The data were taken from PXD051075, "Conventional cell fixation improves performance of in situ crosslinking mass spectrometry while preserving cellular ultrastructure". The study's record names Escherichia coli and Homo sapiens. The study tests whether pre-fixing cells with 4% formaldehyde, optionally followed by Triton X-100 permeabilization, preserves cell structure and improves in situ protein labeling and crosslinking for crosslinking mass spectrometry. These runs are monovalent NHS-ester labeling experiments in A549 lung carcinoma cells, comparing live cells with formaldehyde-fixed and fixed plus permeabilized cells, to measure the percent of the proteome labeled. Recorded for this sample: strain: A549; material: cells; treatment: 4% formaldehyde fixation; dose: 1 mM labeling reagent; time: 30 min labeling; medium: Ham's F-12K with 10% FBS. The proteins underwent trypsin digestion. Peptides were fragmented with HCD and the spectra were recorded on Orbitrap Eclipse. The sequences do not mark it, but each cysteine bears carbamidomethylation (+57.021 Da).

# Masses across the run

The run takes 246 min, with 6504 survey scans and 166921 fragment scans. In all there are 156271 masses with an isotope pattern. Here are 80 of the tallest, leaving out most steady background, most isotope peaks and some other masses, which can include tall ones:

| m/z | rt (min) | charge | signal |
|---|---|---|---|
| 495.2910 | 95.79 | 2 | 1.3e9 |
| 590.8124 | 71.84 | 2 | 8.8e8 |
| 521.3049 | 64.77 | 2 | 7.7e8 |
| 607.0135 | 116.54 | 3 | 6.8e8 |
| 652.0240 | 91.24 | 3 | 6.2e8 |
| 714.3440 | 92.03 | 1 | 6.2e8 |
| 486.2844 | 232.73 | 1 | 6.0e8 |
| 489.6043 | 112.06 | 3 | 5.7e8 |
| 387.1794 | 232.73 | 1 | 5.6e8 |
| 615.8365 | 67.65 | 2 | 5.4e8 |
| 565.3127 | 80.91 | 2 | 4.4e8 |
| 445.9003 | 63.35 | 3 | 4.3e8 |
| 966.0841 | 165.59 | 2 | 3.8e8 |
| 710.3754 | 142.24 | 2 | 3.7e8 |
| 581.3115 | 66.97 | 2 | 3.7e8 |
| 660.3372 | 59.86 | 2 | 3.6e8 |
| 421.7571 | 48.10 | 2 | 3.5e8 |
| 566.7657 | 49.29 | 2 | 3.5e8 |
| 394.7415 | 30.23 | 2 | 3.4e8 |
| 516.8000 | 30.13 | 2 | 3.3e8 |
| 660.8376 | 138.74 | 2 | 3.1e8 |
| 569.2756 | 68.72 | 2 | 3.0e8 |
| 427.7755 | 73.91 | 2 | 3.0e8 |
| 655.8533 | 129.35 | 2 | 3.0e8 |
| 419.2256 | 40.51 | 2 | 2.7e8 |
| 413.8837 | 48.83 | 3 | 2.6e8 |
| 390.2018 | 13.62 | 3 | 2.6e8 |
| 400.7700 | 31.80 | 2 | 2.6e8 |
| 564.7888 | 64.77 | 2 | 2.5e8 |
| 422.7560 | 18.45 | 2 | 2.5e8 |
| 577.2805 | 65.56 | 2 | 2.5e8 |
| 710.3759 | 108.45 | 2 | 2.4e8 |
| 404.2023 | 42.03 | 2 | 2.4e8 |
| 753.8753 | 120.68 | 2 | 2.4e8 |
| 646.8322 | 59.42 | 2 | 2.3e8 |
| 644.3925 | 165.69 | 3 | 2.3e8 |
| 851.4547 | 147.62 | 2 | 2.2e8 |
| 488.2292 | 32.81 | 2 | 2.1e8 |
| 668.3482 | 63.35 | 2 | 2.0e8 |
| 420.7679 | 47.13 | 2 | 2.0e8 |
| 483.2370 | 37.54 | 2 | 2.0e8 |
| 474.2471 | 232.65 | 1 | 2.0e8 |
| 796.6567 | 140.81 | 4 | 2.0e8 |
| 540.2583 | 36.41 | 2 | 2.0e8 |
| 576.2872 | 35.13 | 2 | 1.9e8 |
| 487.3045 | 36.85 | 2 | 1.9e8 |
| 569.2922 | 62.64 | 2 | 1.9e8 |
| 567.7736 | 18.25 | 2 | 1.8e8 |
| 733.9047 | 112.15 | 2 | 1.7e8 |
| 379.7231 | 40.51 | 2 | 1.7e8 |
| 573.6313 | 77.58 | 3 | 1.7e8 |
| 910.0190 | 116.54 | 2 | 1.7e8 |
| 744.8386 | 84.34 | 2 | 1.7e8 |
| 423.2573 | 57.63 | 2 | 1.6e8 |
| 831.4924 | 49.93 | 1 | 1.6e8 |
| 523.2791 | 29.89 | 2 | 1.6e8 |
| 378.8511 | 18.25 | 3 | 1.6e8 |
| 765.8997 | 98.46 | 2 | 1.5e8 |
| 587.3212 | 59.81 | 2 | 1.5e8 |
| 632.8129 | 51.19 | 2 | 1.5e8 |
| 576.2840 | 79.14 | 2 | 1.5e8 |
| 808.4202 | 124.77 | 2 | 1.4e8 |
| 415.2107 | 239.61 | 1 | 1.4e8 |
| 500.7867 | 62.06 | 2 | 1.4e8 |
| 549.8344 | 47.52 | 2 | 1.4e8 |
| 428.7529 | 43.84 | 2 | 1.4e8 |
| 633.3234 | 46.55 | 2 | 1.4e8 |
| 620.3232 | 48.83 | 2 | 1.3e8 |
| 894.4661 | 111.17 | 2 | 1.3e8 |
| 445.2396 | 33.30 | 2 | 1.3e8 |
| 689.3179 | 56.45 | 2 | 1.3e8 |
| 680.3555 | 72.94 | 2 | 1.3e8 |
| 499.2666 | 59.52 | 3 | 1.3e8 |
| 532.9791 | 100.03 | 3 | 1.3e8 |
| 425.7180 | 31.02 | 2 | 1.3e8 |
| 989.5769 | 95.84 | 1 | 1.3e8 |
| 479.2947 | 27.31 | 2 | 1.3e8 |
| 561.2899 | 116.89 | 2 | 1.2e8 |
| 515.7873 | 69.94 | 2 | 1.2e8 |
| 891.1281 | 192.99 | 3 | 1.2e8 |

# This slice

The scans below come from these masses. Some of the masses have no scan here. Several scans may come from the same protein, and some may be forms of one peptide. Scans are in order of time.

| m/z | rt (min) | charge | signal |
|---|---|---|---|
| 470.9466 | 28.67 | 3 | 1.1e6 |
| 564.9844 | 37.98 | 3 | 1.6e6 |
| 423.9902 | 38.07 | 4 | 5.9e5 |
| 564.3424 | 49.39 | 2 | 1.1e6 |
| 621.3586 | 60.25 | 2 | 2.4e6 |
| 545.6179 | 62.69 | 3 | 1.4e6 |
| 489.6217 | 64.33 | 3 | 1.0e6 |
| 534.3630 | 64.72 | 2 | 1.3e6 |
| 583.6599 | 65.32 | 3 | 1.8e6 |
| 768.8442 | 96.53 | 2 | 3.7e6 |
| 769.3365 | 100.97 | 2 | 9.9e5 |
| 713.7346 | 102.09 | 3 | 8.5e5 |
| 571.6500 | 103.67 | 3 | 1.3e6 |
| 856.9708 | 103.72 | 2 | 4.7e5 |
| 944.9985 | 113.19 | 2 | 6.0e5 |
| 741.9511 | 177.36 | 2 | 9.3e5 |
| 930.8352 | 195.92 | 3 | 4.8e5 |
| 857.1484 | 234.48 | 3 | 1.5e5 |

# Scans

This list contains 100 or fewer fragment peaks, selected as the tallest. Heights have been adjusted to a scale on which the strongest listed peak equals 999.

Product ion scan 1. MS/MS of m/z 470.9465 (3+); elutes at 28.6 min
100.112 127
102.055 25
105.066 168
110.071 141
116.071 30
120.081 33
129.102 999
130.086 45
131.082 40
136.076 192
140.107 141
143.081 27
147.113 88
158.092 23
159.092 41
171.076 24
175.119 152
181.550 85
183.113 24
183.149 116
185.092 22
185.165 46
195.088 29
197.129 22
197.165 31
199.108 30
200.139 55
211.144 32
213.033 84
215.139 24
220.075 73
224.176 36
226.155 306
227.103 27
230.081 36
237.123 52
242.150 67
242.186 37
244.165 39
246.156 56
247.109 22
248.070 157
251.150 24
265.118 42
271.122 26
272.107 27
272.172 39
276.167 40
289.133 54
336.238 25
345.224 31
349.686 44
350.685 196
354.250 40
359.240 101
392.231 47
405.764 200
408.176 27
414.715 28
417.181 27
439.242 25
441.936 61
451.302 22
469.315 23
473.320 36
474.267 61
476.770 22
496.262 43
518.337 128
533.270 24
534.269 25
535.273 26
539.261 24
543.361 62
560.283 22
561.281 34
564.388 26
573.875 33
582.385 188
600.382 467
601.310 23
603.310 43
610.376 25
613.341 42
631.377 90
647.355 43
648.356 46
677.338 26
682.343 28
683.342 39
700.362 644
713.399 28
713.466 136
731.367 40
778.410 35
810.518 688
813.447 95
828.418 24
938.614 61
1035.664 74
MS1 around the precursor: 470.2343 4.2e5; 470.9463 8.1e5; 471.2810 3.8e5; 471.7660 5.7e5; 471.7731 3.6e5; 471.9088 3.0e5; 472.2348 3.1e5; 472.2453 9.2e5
Candidate peptides:
  SCKPKPIGK(prop)LAR | fairly high
Source protein: C-1-tetrahydrofolate synthase, cytoplasmic (MTHFD1, P11586)
Fragment ions:
158.092: y(1)-NH3
175.119: y(1)
220.075: a(2)
246.156: y(2)
248.070: b(2)
349.686: b(6)++
354.250: internal-KPK
359.240: y(3)
405.764: y(7)++
441.936: y(11)+++
451.302: internal-KPKP
518.337: y(9)++
543.361: y(4)
573.875: y(10)-NH3++
582.385: y(10)++
600.382: y(5)
601.310: b(5)
713.466: y(6)
810.518: y(7)
938.614: y(8)
1035.664: y(9)

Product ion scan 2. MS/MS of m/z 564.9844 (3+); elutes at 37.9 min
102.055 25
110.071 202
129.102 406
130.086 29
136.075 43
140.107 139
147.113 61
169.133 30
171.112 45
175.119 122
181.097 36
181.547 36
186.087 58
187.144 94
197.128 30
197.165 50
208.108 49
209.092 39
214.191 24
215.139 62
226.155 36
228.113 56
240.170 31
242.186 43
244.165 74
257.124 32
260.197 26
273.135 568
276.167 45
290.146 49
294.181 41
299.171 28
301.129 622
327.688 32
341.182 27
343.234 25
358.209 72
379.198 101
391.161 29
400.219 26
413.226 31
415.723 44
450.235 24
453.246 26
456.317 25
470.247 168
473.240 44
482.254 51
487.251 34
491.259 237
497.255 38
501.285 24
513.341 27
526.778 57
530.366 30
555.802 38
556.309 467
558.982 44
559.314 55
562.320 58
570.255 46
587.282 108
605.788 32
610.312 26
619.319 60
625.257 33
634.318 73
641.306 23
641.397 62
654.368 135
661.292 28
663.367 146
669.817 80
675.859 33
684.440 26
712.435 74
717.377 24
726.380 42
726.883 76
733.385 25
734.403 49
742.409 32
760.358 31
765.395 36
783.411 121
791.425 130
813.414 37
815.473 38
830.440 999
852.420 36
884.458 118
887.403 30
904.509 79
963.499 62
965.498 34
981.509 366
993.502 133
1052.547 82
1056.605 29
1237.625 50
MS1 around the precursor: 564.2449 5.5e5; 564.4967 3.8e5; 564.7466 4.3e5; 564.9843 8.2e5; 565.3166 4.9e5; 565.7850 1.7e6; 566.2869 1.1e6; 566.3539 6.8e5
Candidate peptides:
  KITIGQAPTEK(prop)GHTR | fairly high
Source protein: C-1-tetrahydrofolate synthase, cytoplasmic (MTHFD1, P11586)
Fragment ions:
102.055: imm E
110.071: imm H
175.119: y(1)
214.191: a(2)
242.186: b(2)
257.124: internal-GQA
276.167: y(2)
299.171: internal-IGQ
327.688: y(5)++
343.234: b(3)
400.219: internal-TIGQ
413.226: y(3)
456.317: b(4)
470.247: y(4)
482.254: y(8)-H2O++
491.259: y(8)++
513.341: b(5)
526.778: y(9)++
558.982: precursor-H2O+++
559.314: precursor-NH3+++
610.312: y(11)-H2O++
619.319: y(11)++
641.397: b(6)
654.368: y(5)
675.859: y(12)++
684.440: a(7)
712.435: b(7)
717.377: y(13)-H2O++
726.380: y(13)++
765.395: y(6)-H2O
783.411: y(6)
884.458: y(7)
963.499: y(8)-H2O
981.509: y(8)
1052.547: y(9)
1237.625: y(11)

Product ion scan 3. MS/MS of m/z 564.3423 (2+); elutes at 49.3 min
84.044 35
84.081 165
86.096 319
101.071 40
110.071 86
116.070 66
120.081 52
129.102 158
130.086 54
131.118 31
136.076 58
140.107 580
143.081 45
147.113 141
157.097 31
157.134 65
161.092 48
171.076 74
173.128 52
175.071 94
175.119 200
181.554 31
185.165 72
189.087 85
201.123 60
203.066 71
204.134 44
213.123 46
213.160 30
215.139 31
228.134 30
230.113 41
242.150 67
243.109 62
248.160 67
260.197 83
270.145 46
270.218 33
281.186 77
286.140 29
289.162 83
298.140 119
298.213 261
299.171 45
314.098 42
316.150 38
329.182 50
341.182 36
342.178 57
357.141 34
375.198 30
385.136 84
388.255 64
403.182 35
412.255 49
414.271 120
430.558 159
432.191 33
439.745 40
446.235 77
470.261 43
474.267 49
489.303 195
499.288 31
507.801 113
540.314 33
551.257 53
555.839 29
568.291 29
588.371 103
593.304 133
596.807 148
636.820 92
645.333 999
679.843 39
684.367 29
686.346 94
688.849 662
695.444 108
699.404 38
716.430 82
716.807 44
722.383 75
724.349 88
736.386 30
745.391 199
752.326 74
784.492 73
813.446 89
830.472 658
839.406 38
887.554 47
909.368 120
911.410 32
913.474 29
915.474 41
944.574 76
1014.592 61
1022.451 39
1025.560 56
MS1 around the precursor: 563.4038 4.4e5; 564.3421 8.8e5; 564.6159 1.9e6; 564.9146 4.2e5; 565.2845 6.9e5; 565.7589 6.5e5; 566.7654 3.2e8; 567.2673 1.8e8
Candidate peptides:
  LK(prop)NQVTQLK | fairly high
Source protein: C-1-tetrahydrofolate synthase, cytoplasmic (MTHFD1, P11586)
Fragment ions:
84.044: imm Q-NH3
84.081: imm K-NH3
86.096: imm L/I
101.071: imm Q
129.102: y(1)-H2O
130.086: y(1)-NH3
147.113: y(1)
260.197: y(2)
270.218: a(2)
281.186: b(2)-NH3
298.213: b(2)
329.182: internal-QVT
342.178: internal-NQV
388.255: y(3)
412.255: b(3)
489.303: y(4)
499.288: y(8)-NH3++
507.801: y(8)++
540.314: b(4)
588.371: y(5)
699.404: y(6)-NH3
716.430: y(6)
813.446: y(7)-NH3
830.472: y(7)
1014.592: y(8)

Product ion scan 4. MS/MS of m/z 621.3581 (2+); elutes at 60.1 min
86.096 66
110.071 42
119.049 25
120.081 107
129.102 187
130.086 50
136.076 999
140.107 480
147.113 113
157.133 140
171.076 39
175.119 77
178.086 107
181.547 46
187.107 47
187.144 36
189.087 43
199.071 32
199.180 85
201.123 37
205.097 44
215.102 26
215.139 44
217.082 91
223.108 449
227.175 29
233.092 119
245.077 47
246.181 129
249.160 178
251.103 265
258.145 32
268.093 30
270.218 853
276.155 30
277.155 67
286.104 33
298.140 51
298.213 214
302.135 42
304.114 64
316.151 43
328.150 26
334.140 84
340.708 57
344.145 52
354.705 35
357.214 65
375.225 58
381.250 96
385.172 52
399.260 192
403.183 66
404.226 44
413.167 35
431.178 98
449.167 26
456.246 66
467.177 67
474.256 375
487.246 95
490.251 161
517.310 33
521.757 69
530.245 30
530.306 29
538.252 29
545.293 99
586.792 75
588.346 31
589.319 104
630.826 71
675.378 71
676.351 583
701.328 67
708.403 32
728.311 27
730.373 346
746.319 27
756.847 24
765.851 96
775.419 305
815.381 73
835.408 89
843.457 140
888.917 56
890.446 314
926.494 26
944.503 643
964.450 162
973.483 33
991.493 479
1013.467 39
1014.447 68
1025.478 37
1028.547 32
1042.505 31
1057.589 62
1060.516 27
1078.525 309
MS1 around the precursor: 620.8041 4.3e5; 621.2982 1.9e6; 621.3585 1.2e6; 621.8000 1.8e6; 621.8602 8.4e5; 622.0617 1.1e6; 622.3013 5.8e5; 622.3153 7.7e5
Candidate peptides:
  K(prop)ITIGQAPTEK | fairly high
Source protein: C-1-tetrahydrofolate synthase, cytoplasmic (MTHFD1, P11586)
Fragment ions:
86.096: imm L/I
129.102: y(1)-H2O
130.086: y(1)-NH3
147.113: y(1)
157.133: a(1)
258.145: y(2)-H2O
270.218: a(2)
276.155: y(2)
298.213: b(2)
328.150: internal-PTE
381.250: b(3)-H2O
399.260: b(3)
456.246: y(4)-H2O
474.256: y(4)
545.293: y(5)
730.373: y(7)
843.457: y(8)
926.494: y(9)-H2O
944.503: y(9)
1057.589: y(10)

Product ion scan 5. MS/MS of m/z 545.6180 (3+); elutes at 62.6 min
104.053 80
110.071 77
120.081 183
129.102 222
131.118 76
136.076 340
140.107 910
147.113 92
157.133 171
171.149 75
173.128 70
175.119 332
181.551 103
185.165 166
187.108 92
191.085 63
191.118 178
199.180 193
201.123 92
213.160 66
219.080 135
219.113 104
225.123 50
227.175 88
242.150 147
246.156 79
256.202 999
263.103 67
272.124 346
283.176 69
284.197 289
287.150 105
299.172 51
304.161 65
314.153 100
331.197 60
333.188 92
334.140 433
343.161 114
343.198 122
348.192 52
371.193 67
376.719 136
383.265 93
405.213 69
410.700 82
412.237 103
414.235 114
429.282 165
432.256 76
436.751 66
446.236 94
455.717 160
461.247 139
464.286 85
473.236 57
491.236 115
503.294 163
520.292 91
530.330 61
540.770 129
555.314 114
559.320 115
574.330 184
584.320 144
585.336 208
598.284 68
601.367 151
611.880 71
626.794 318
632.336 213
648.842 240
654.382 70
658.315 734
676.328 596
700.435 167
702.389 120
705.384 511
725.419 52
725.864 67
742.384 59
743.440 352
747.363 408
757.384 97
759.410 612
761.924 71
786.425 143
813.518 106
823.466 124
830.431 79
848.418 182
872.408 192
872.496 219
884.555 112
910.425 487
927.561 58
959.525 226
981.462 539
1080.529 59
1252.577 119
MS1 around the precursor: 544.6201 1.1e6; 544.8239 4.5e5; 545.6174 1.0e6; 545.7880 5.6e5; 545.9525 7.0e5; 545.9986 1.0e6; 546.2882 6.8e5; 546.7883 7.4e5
Candidate peptides:
  K(prop)VVGDVAYDEAKER | fairly high
Source protein: C-1-tetrahydrofolate synthase, cytoplasmic (MTHFD1, P11586)
Fragment ions:
136.076: imm Y
157.133: a(1)
175.119: y(1)
256.202: a(2)
272.124: internal-VGD
284.197: b(2)
304.161: y(2)
343.161: internal-GDVA
371.193: internal-VVGD
383.265: b(3)
432.256: y(3)
455.717: y(7)++
491.236: y(8)++
503.294: y(4)
540.770: y(9)++
555.314: b(5)
598.284: y(10)++
626.794: y(11)++
632.336: y(5)
654.382: b(6)
676.328: y(12)++
725.419: b(7)
725.864: y(13)++
747.363: y(6)
910.425: y(7)
981.462: y(8)
1080.529: y(9)
1252.577: y(11)

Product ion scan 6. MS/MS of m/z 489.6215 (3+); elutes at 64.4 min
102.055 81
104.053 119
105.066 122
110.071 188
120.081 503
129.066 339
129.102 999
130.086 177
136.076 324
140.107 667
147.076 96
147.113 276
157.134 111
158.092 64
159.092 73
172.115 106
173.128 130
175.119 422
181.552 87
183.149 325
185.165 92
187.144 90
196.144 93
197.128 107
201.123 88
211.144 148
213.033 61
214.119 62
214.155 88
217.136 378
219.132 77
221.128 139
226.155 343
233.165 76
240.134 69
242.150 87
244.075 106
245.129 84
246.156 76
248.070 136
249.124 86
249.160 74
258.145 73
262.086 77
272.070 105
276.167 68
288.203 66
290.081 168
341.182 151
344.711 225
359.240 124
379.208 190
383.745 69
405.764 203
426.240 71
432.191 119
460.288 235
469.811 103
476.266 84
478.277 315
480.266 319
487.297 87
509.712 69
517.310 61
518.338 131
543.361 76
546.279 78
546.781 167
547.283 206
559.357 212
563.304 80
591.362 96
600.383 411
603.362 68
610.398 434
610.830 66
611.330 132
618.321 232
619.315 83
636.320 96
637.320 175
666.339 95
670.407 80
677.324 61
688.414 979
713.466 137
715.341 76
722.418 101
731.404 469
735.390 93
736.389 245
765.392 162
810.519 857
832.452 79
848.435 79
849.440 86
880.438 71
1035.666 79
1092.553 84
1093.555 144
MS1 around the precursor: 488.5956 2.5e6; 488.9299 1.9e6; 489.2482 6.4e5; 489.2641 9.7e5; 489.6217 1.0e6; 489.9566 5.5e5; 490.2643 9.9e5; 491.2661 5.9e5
Against scan 1, the neutral mass is about 56.03 Da heavier. The peaks in common include that scan's y(3), y(4), y(5), y(6), y(7), y(7)++, y(9) and y(9)++. Moved by the same mass, divided by the ion's charge: that scan's y(10)++ to 610.398.
Candidate peptides:
  SCK(prop)PKPIGK(prop)LAR | fairly high
Source protein: C-1-tetrahydrofolate synthase, cytoplasmic (MTHFD1, P11586)
Fragment ions:
158.092: y(1)-NH3
175.119: y(1)
246.156: y(2)
248.070: b(2)
359.240: y(3)
405.764: y(7)++
432.191: b(3)
469.811: y(8)++
518.338: y(9)++
543.361: y(4)
600.383: y(5)
610.398: y(10)++
713.466: y(6)
810.519: y(7)
1035.666: y(9)

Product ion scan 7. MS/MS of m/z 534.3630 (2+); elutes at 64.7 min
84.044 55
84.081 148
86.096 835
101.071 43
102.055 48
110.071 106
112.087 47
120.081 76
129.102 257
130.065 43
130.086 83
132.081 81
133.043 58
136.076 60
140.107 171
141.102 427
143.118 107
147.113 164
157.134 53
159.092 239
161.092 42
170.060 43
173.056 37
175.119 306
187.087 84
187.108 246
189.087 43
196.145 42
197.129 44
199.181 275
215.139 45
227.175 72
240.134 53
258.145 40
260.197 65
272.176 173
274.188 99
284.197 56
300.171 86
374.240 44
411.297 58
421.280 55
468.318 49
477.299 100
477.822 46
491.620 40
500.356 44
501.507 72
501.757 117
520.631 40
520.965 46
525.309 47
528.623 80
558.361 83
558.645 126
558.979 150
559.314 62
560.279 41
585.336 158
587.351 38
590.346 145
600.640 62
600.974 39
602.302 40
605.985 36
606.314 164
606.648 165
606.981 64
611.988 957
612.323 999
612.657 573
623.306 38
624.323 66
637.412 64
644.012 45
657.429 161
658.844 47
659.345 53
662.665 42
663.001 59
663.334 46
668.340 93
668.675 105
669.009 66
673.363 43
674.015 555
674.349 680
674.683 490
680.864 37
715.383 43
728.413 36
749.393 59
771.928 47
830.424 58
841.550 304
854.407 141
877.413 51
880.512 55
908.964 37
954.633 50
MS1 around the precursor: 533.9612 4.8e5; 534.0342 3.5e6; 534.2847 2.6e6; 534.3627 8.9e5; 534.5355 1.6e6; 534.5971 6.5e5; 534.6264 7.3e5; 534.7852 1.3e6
Candidate peptides:
  IIK(prop)VK(prop)VQK | medium
Source protein: UDP-glucose:glycoprotein glucosyltransferase 1 (UGGT1, Q9NYU2), if the peptide is right
Fragment ions:
84.044: imm Q-NH3
84.081: imm K-NH3
86.096: imm L/I
101.071: imm Q
129.102: y(1)-H2O
130.086: y(1)-NH3
147.113: y(1)
199.181: a(2)
227.175: b(2)
258.145: y(2)-NH3
374.240: y(3)
411.297: b(3)
421.280: y(6)++
477.822: y(7)++
558.361: y(4)
657.429: y(5)
841.550: y(6)
954.633: y(7)

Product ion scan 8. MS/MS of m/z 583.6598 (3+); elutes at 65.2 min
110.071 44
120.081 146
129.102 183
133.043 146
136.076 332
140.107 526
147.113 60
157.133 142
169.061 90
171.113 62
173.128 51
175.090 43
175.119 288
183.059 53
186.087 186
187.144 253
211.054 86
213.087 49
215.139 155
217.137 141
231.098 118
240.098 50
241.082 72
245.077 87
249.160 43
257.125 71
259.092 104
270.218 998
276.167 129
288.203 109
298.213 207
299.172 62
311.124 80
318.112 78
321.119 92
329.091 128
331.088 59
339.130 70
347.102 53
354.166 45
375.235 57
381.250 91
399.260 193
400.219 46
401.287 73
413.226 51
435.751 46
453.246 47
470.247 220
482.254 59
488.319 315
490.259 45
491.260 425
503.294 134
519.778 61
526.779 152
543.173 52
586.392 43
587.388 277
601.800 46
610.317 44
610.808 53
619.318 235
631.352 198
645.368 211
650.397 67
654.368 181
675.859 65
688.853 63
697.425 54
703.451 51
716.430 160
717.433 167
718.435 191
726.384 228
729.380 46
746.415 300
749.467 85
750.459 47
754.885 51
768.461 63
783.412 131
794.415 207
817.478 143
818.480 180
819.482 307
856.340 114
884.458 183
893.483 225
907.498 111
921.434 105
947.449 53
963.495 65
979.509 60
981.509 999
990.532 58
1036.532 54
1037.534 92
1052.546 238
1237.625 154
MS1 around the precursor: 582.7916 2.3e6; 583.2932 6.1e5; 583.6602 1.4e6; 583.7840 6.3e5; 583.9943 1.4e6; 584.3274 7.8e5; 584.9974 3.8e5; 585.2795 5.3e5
Relative to scan 2, this peptide measures about 56.03 Da heavier. The peaks in common include that scan's y(8), y(8)++, y(9), y(9)++, y(11), y(11)++, y(12)++ and y(13)++. Moved by the same mass: that scan's b(2) to 298.213, b(3) to 399.260, b(6) to 697.425, b(7) to 768.461.
Candidate peptides:
  K(prop)ITIGQAPTEK(prop)GHTR | fairly high
Source protein: C-1-tetrahydrofolate synthase, cytoplasmic (MTHFD1, P11586)
Fragment ions:
110.071: imm H
157.133: a(1)
171.113: internal-IG
175.119: y(1)
186.087: internal-GQ
187.144: internal-IT-CO
213.087: internal-TE-H2O
215.139: internal-IT
231.098: internal-TE
257.125: internal-GQA
270.218: a(2)
276.167: y(2)
298.213: b(2)
299.172: internal-IGQ
381.250: b(3)-H2O
399.260: b(3)
400.219: internal-TIGQ
413.226: y(3)
470.247: y(4)
482.254: y(8)-H2O++
491.260: y(8)++
526.779: y(9)++
610.317: y(11)-H2O++
610.808: y(11)-NH3++
619.318: y(11)++
654.368: y(5)
675.859: y(12)++
697.425: b(6)
726.384: y(13)++
768.461: b(7)
783.412: y(6)
884.458: y(7)
963.495: y(8)-H2O
981.509: y(8)
1052.546: y(9)
1237.625: y(11)

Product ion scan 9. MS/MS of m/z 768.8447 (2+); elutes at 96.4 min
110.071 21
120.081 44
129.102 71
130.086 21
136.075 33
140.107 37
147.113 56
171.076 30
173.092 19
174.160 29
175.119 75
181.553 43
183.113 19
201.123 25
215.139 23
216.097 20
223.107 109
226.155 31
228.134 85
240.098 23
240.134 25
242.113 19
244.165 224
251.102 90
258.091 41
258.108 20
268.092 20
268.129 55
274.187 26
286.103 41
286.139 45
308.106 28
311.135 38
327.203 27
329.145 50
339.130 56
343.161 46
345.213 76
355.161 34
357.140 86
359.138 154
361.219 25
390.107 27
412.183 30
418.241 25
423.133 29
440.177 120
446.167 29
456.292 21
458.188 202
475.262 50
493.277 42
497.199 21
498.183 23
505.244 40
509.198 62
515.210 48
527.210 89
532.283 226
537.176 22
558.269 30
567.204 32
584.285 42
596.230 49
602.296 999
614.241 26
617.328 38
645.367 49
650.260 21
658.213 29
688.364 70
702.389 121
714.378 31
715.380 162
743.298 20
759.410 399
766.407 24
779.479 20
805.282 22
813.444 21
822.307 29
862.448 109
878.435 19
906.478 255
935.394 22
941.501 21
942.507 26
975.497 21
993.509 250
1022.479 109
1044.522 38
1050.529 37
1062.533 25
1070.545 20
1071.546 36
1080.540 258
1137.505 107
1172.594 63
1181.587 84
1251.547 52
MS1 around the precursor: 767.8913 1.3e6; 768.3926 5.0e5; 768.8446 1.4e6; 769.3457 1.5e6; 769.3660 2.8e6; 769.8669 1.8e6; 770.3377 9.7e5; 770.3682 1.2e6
Candidate peptides:
  GDLNDCFIPCTPK | high
Source protein: C-1-tetrahydrofolate synthase, cytoplasmic (MTHFD1, P11586)
Fragment ions:
120.081: imm F
129.102: y(1)-H2O
130.086: y(1)-NH3
147.113: y(1)
226.155: y(2)-H2O
244.165: y(2)
268.129: b(3)-H2O
286.139: b(3)
327.203: y(3)-H2O
343.161: internal-DLN
345.213: y(3)
359.138: internal-PCT
390.107: internal-NDC
423.133: internal-DCF
458.188: internal-DLND
497.199: b(5)-H2O
498.183: b(5)-NH3
505.244: y(4)
515.210: b(5)
537.176: internal-NDCF
584.285: y(5)-H2O
602.296: y(5)
658.213: b(6)-NH3
715.380: y(6)
805.282: b(7)-NH3
822.307: b(7)
862.448: y(7)
935.394: b(8)
1022.479: y(8)
1137.505: y(9)
1251.547: y(10)
Probably mixed in: SYLTEQVNQDLPK/2 at m/z 767.89, with b(2) 251.102, y(6) 714.378, y(7) 813.444, y(8) 941.501, y(9) 1070.545

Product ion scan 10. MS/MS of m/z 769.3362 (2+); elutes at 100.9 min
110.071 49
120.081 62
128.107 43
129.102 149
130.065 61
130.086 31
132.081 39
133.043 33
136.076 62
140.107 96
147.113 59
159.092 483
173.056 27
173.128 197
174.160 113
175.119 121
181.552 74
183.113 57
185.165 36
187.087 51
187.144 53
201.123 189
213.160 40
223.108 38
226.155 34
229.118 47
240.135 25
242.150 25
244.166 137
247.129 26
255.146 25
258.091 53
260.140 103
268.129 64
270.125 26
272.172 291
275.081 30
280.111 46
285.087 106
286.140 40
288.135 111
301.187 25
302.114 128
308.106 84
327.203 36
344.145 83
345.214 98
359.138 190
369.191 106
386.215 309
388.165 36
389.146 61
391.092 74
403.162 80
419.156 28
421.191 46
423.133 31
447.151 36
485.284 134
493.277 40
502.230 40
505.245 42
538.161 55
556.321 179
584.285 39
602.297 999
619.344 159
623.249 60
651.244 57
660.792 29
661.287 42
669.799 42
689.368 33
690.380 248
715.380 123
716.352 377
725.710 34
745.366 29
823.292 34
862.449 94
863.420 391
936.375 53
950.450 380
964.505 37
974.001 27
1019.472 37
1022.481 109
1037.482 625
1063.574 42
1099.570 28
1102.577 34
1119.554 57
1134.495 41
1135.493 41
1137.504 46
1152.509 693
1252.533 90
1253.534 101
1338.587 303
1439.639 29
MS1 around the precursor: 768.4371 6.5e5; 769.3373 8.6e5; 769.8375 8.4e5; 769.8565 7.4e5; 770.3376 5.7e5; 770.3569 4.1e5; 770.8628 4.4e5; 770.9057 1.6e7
Relative to scan 9, the neutral mass is about 0.98 Da heavier. The peaks in common include scan 9's y(2), y(3), y(4), y(5), y(6), y(7), y(8) and y(9). Moved by the same mass: that scan's b(7) to 823.292, b(8) to 936.375, y(10) to 1252.533.
Candidate peptides:
  GDLN(deam)DCFIPCTPK | high
Source protein: C-1-tetrahydrofolate synthase, cytoplasmic (MTHFD1, P11586)
Fragment ions:
120.081: imm F
129.102: y(1)-H2O
130.086: y(1)-NH3
133.043: imm C(cam)
147.113: y(1)
173.056: b(2)
226.155: y(2)-H2O
244.166: y(2)
268.129: b(3)-H2O
286.140: b(3)
327.203: y(3)-H2O
344.145: internal-DLN(deam)
345.214: y(3)
359.138: internal-PCT
391.092: internal-N(deam)DC
421.191: internal-CFI
423.133: internal-DCF
505.245: y(4)
538.161: internal-N(deam)DCF
584.285: y(5)-H2O
602.297: y(5)
715.380: y(6)
823.292: b(7)
862.449: y(7)
936.375: b(8)
1022.481: y(8)
1137.504: y(9)
1252.533: y(10)
1253.534: y(10) 13C

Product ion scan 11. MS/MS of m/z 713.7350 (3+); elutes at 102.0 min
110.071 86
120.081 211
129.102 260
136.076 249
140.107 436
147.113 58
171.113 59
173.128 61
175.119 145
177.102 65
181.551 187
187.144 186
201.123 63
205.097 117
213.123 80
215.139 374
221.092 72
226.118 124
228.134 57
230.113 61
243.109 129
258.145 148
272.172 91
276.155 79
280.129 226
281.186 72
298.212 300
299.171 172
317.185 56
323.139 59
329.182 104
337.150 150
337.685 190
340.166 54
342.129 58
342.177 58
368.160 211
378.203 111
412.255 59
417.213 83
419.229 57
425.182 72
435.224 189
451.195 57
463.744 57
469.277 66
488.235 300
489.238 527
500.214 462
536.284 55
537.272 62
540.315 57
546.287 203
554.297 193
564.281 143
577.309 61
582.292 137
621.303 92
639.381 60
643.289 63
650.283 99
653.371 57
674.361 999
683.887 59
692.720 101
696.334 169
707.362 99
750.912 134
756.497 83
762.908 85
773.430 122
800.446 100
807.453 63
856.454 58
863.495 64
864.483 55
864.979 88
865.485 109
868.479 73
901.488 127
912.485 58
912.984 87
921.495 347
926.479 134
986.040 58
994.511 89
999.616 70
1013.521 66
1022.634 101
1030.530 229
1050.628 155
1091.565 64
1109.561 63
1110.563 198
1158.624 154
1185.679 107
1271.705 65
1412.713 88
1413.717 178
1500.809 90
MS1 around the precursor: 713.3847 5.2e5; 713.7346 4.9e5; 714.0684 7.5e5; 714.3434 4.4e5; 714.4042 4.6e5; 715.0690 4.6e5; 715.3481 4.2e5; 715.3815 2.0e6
Compared with scan 3, the neutral mass is about 1011.51 Da heavier. Recurring here: that scan's b(2), b(3) and b(4). Shifted by that mass: scan 3's y(1) to 1158.624 (y(10) here), y(2) to 1271.705 (y(11) here), y(4) to 1500.809 (y(13) here).
Candidate peptides:
  LK(prop)NQVTQLKEQVPGFTPR | fairly high
Source protein: C-1-tetrahydrofolate synthase, cytoplasmic (MTHFD1, P11586)
Fragment ions:
120.081: imm F
175.119: y(1)
272.172: y(2)
281.186: b(2)-NH3
298.212: b(2)
329.182: internal-QVT
337.685: y(6)++
342.177: internal-NQV
412.255: b(3)
540.315: b(4)
577.309: y(5)
639.381: b(5)
674.361: y(6)
683.887: b(11)++
750.912: y(13)++
773.430: y(7)
800.446: y(14)++
864.483: y(15)++
864.979: y(15)++ 13C
865.485: y(15)++ 13C2
868.479: b(7)
901.488: y(8)
912.485: y(16)-H2O++
912.984: y(16)-NH3++
921.495: y(16)++
1030.530: y(9)
1158.624: y(10)
1271.705: y(11)
1500.809: y(13)

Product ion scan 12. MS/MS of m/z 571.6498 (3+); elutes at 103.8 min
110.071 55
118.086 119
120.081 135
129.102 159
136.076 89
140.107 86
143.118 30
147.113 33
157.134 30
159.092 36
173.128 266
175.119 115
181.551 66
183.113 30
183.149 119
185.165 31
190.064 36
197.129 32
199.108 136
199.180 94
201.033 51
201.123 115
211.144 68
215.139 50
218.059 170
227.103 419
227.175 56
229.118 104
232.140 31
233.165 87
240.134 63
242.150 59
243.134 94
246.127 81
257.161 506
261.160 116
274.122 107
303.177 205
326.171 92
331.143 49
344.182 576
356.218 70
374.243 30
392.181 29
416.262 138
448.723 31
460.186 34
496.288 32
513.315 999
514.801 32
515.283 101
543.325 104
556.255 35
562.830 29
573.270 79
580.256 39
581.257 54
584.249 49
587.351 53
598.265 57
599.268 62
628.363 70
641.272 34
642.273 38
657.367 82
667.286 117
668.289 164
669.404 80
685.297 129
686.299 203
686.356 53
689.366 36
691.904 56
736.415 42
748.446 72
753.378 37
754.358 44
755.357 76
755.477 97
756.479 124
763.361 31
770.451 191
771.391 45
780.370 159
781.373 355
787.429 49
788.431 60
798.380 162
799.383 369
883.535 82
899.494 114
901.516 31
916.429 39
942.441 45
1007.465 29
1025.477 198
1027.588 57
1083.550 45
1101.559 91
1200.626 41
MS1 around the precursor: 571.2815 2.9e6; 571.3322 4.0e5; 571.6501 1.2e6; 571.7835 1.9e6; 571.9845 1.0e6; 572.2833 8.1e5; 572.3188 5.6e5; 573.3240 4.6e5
Candidate peptides:
  GCLELIKETGVPIAGR | high
Source protein: C-1-tetrahydrofolate synthase, cytoplasmic (MTHFD1, P11586)
Fragment ions:
175.119: y(1)
190.064: a(2)
218.059: b(2)
232.140: y(2)
242.150: internal-IAG
257.161: y(5)++
303.177: y(3)
331.143: b(3)
356.218: internal-LEL
416.262: y(4)
460.186: b(4)
496.288: y(5)-NH3
513.315: y(5)
573.270: b(5)
669.404: y(7)
686.356: b(6)
691.904: y(13)++
748.446: y(14)++
770.451: y(8)
899.494: y(9)
1027.588: y(10)
1083.550: b(10)-H2O
1101.559: b(10)
1200.626: b(11)
Probably mixed in: SLMDHTIPEV/2 at m/z 571.28, with y(1) 118.086, b(2) 201.123, y(3) 344.182, b(5) 584.249, b(6) 685.297, b(7) 798.380

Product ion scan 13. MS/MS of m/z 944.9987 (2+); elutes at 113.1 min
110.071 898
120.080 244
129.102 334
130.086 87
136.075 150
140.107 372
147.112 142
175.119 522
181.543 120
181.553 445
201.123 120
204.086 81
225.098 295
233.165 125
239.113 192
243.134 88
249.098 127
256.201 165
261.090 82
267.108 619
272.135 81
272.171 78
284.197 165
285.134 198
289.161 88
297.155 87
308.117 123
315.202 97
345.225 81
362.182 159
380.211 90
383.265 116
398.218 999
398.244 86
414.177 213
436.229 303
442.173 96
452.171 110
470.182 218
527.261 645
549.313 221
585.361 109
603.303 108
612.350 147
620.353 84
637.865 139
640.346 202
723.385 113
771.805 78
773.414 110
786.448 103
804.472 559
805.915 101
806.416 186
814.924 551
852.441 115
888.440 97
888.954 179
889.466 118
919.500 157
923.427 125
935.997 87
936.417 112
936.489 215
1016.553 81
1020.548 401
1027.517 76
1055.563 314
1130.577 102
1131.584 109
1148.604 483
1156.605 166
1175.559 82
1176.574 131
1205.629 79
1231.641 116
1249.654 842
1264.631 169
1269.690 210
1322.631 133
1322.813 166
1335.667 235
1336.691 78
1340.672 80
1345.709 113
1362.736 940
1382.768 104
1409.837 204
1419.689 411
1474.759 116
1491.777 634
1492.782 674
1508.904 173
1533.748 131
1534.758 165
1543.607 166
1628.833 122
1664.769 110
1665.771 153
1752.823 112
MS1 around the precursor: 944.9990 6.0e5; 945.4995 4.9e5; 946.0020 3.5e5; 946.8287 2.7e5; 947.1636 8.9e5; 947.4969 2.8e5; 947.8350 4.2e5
Candidate peptides:
  IFHELTQTDK(prop)ALFNR | fairly high
Source protein: C-1-tetrahydrofolate synthase, cytoplasmic (MTHFD1, P11586)
Fragment ions:
110.071: imm H
120.080: imm F
175.119: y(1)
233.165: a(2)
239.113: internal-HE-CO
243.134: internal-EL
249.098: internal-HE-H2O
267.108: internal-HE
272.135: y(2)-NH3
285.134: internal-FH
289.161: y(2)
380.211: b(3)-H2O
398.218: b(3)
414.177: internal-FHE
436.229: y(3)
527.261: b(4)
549.313: y(4)
612.350: a(5)
620.353: y(5)
640.346: b(5)
723.385: b(6)-H2O
804.472: y(6)
805.915: y(13)-H2O++
806.416: y(13)-NH3++
814.924: y(13)++
919.500: y(7)
935.997: precursor-H2O++
936.489: precursor-NH3++
1020.548: y(8)
1131.584: y(9)-NH3
1148.604: y(9)
1231.641: y(10)-H2O
1249.654: y(10)
1340.672: b(11)
1345.709: y(11)-NH3
1362.736: y(11)
1474.759: y(12)-NH3
1491.777: y(12)
1492.782: y(12) 13C
1628.833: y(13)

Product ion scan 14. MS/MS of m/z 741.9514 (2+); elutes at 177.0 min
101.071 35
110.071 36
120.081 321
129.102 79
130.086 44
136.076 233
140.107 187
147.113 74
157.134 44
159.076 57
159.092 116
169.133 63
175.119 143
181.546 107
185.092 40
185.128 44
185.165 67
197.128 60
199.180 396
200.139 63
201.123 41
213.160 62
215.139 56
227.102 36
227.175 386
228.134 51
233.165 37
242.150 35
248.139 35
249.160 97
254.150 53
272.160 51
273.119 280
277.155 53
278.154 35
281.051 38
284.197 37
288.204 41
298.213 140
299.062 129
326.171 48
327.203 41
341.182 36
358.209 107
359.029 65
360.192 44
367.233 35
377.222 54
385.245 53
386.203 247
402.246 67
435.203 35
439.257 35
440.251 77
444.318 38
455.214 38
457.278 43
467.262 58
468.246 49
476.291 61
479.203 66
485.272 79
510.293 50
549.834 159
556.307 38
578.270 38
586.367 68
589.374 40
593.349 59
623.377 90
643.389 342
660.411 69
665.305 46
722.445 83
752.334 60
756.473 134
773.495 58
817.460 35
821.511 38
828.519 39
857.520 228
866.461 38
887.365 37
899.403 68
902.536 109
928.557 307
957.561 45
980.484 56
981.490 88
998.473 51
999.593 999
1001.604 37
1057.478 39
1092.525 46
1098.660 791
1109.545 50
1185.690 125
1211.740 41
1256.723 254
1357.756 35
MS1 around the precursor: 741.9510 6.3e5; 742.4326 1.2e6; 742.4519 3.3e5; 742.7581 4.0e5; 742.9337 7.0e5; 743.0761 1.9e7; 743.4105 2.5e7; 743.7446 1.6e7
Candidate peptides:
  ILASPVELALVVMK | high
Source protein: UDP-glucose:glycoprotein glucosyltransferase 1 (UGGT1, Q9NYU2)
Fragment ions:
129.102: y(1)-H2O
130.086: y(1)-NH3
147.113: y(1)
199.180: a(2)
227.175: b(2)
254.150: internal-LAS-H2O
272.160: internal-LAS
278.154: y(2)
284.197: internal-ALV
298.213: b(3)
326.171: internal-PVE
360.192: y(3)-NH3
367.233: b(4)-H2O
377.222: y(3)
385.245: b(4)
439.257: internal-PVEL
476.291: y(4)
510.293: internal-PVELA
549.834: y(10)++
589.374: y(5)
593.349: y(11)++
623.377: internal-PVELAL
643.389: y(6)-NH3
660.411: y(6)
756.473: y(7)-NH3
773.495: y(7)
902.536: y(8)
1001.604: y(9)
1098.660: y(10)
1185.690: y(11)
1256.723: y(12)
Probably mixed in: SANLVAATLGAILNR/2 at m/z 742.43, with b(2) 159.076, y(1) 175.119, b(3) 273.119, b(4) 386.203, y(3) 402.246, b(5) 485.272, b(6) 556.307, y(5) 586.367, y(8) 857.520, y(9) 928.557, y(10) 999.593, y(12) 1211.740

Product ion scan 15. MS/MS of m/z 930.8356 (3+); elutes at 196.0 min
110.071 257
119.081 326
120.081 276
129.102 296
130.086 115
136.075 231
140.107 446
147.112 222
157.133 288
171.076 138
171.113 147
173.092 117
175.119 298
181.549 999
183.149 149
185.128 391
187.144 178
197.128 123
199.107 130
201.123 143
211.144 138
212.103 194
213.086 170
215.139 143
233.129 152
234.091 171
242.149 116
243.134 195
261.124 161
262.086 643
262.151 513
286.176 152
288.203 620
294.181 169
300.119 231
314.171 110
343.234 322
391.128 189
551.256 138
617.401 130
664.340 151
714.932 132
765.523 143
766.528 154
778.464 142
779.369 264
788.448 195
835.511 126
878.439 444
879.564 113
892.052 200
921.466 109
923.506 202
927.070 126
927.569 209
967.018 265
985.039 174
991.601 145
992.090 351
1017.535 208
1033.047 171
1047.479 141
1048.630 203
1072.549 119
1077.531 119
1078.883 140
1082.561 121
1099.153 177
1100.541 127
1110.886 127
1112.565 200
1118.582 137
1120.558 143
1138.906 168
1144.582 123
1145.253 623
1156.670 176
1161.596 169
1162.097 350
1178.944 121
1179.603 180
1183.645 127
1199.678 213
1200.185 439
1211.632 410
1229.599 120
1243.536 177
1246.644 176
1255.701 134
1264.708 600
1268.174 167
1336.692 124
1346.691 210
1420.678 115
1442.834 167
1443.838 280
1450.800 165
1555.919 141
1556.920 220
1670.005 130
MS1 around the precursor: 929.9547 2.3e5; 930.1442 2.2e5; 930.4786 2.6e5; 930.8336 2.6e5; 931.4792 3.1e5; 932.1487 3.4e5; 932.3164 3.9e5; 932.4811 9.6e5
Candidate peptides:
  TCESDTLEALLLTASERPK(prop)PLLFK via the M+2 peak | low
Source protein: UDP-glucose:glycoprotein glucosyltransferase 1 (UGGT1, Q9NYU2), if the peptide is right
Fragment ions:
120.081: imm F
129.102: y(1)-H2O
130.086: y(1)-NH3
147.112: y(1)
234.091: a(2)
262.086: b(2)
294.181: y(2)
391.128: b(3)
617.401: y(5)
778.464: y(13)++
927.070: y(16)++
927.569: y(16)++ 13C
1077.531: b(19)-H2O++
1199.678: y(21)++
1200.185: y(21)++ 13C
1255.701: y(22)-NH3++
1442.834: y(12)
1443.838: y(12) 13C
1555.919: y(13)
1556.920: y(13) 13C

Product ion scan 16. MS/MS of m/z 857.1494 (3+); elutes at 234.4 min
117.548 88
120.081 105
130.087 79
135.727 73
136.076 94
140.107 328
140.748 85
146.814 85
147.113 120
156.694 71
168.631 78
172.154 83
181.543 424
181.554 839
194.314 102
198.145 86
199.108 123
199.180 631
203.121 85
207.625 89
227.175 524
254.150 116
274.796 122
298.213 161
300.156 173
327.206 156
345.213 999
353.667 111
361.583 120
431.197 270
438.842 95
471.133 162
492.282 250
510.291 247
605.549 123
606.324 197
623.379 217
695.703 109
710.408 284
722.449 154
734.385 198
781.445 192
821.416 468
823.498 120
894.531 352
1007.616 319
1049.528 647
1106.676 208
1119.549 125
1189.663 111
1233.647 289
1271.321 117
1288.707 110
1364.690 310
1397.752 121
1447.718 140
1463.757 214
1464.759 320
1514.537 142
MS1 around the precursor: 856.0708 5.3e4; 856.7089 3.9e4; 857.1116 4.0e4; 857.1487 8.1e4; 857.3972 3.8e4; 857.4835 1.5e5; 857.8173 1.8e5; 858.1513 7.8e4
Against scan 14, this peptide measures about 1086.54 Da heavier. The peaks in common include scan 14's b(2), b(3) and y(1). Shifted by that mass: scan 14's y(2) to 1364.690 (y(11) here), y(3) to 1463.757 (y(12) here).
Candidate peptides:
  ILASPVELALVVMK(prop)DLSQNFPTK | fairly high
Source protein: UDP-glucose:glycoprotein glucosyltransferase 1 (UGGT1, Q9NYU2)
Fragment ions:
120.081: imm F
130.087: y(1)-NH3
147.113: y(1)
199.108: internal-PT
199.180: a(2)
227.175: b(2)
298.213: b(3)
300.156: internal-K(prop)D
327.206: y(3)-H2O
345.213: y(3)
431.197: internal-MK(prop)D
492.282: y(4)
510.291: internal-PVELA
606.324: y(5)
623.379: internal-PVELAL
710.408: b(7)
734.385: y(6)
821.416: y(7)
823.498: b(8)
894.531: b(9)
1007.616: b(10)
1049.528: y(9)
1106.676: b(11)
1233.647: y(10)
1364.690: y(11)
1463.757: y(12)
1464.759: y(12) 13C

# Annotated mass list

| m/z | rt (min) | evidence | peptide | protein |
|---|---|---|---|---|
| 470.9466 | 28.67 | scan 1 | SCKPKPIGK(prop)LAR | MTHFD1 |
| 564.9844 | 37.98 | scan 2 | KITIGQAPTEK(prop)GHTR | MTHFD1 |
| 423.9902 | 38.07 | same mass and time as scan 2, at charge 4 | KITIGQAPTEK(prop)GHTR | MTHFD1 |
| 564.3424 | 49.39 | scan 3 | LK(prop)NQVTQLK | MTHFD1 |
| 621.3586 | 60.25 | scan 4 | K(prop)ITIGQAPTEK | MTHFD1 |
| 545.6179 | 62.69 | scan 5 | K(prop)VVGDVAYDEAKER | MTHFD1 |
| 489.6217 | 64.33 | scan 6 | SCK(prop)PKPIGK(prop)LAR | MTHFD1 |
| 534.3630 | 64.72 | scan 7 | IIK(prop)VK(prop)VQK (uncertain) | UGGT1, if the peptide is right |
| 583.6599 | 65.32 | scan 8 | K(prop)ITIGQAPTEK(prop)GHTR | MTHFD1 |
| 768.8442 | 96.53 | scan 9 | GDLNDCFIPCTPK | MTHFD1 |
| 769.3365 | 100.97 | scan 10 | GDLN(deam)DCFIPCTPK | MTHFD1 |
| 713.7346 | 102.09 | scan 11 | LK(prop)NQVTQLKEQVPGFTPR | MTHFD1 |
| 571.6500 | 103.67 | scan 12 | GCLELIKETGVPIAGR | MTHFD1 |
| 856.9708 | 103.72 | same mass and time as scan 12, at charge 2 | GCLELIKETGVPIAGR | MTHFD1 |
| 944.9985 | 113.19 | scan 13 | IFHELTQTDK(prop)ALFNR | MTHFD1 |
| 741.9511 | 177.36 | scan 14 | ILASPVELALVVMK | UGGT1 |
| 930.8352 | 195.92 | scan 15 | TCESDTLEALLLTASERPK(prop)PLLFK via the M+2 peak (only a guess) | UGGT1, if the peptide is right |
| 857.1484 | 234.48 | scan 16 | ILASPVELALVVMK(prop)DLSQNFPTK | UGGT1 |

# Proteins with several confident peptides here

- Scans 1, 2, 3, 4, 5, 6, 8, 9, 10, 11, 12 and 13: 9 peptides of C-1-tetrahydrofolate synthase, cytoplasmic (MTHFD1, P11586). These scans cover residues 20-37, 138-166, 251-264, 325-336, 464-478 and 543-557 of its 935 residues.
- Scans 14 and 16: 2 peptides of UDP-glucose:glycoprotein glucosyltransferase 1 (UGGT1, Q9NYU2). These scans cover residues 334-356 of its 1555 residues. Scans 7 and 15 may belong here too.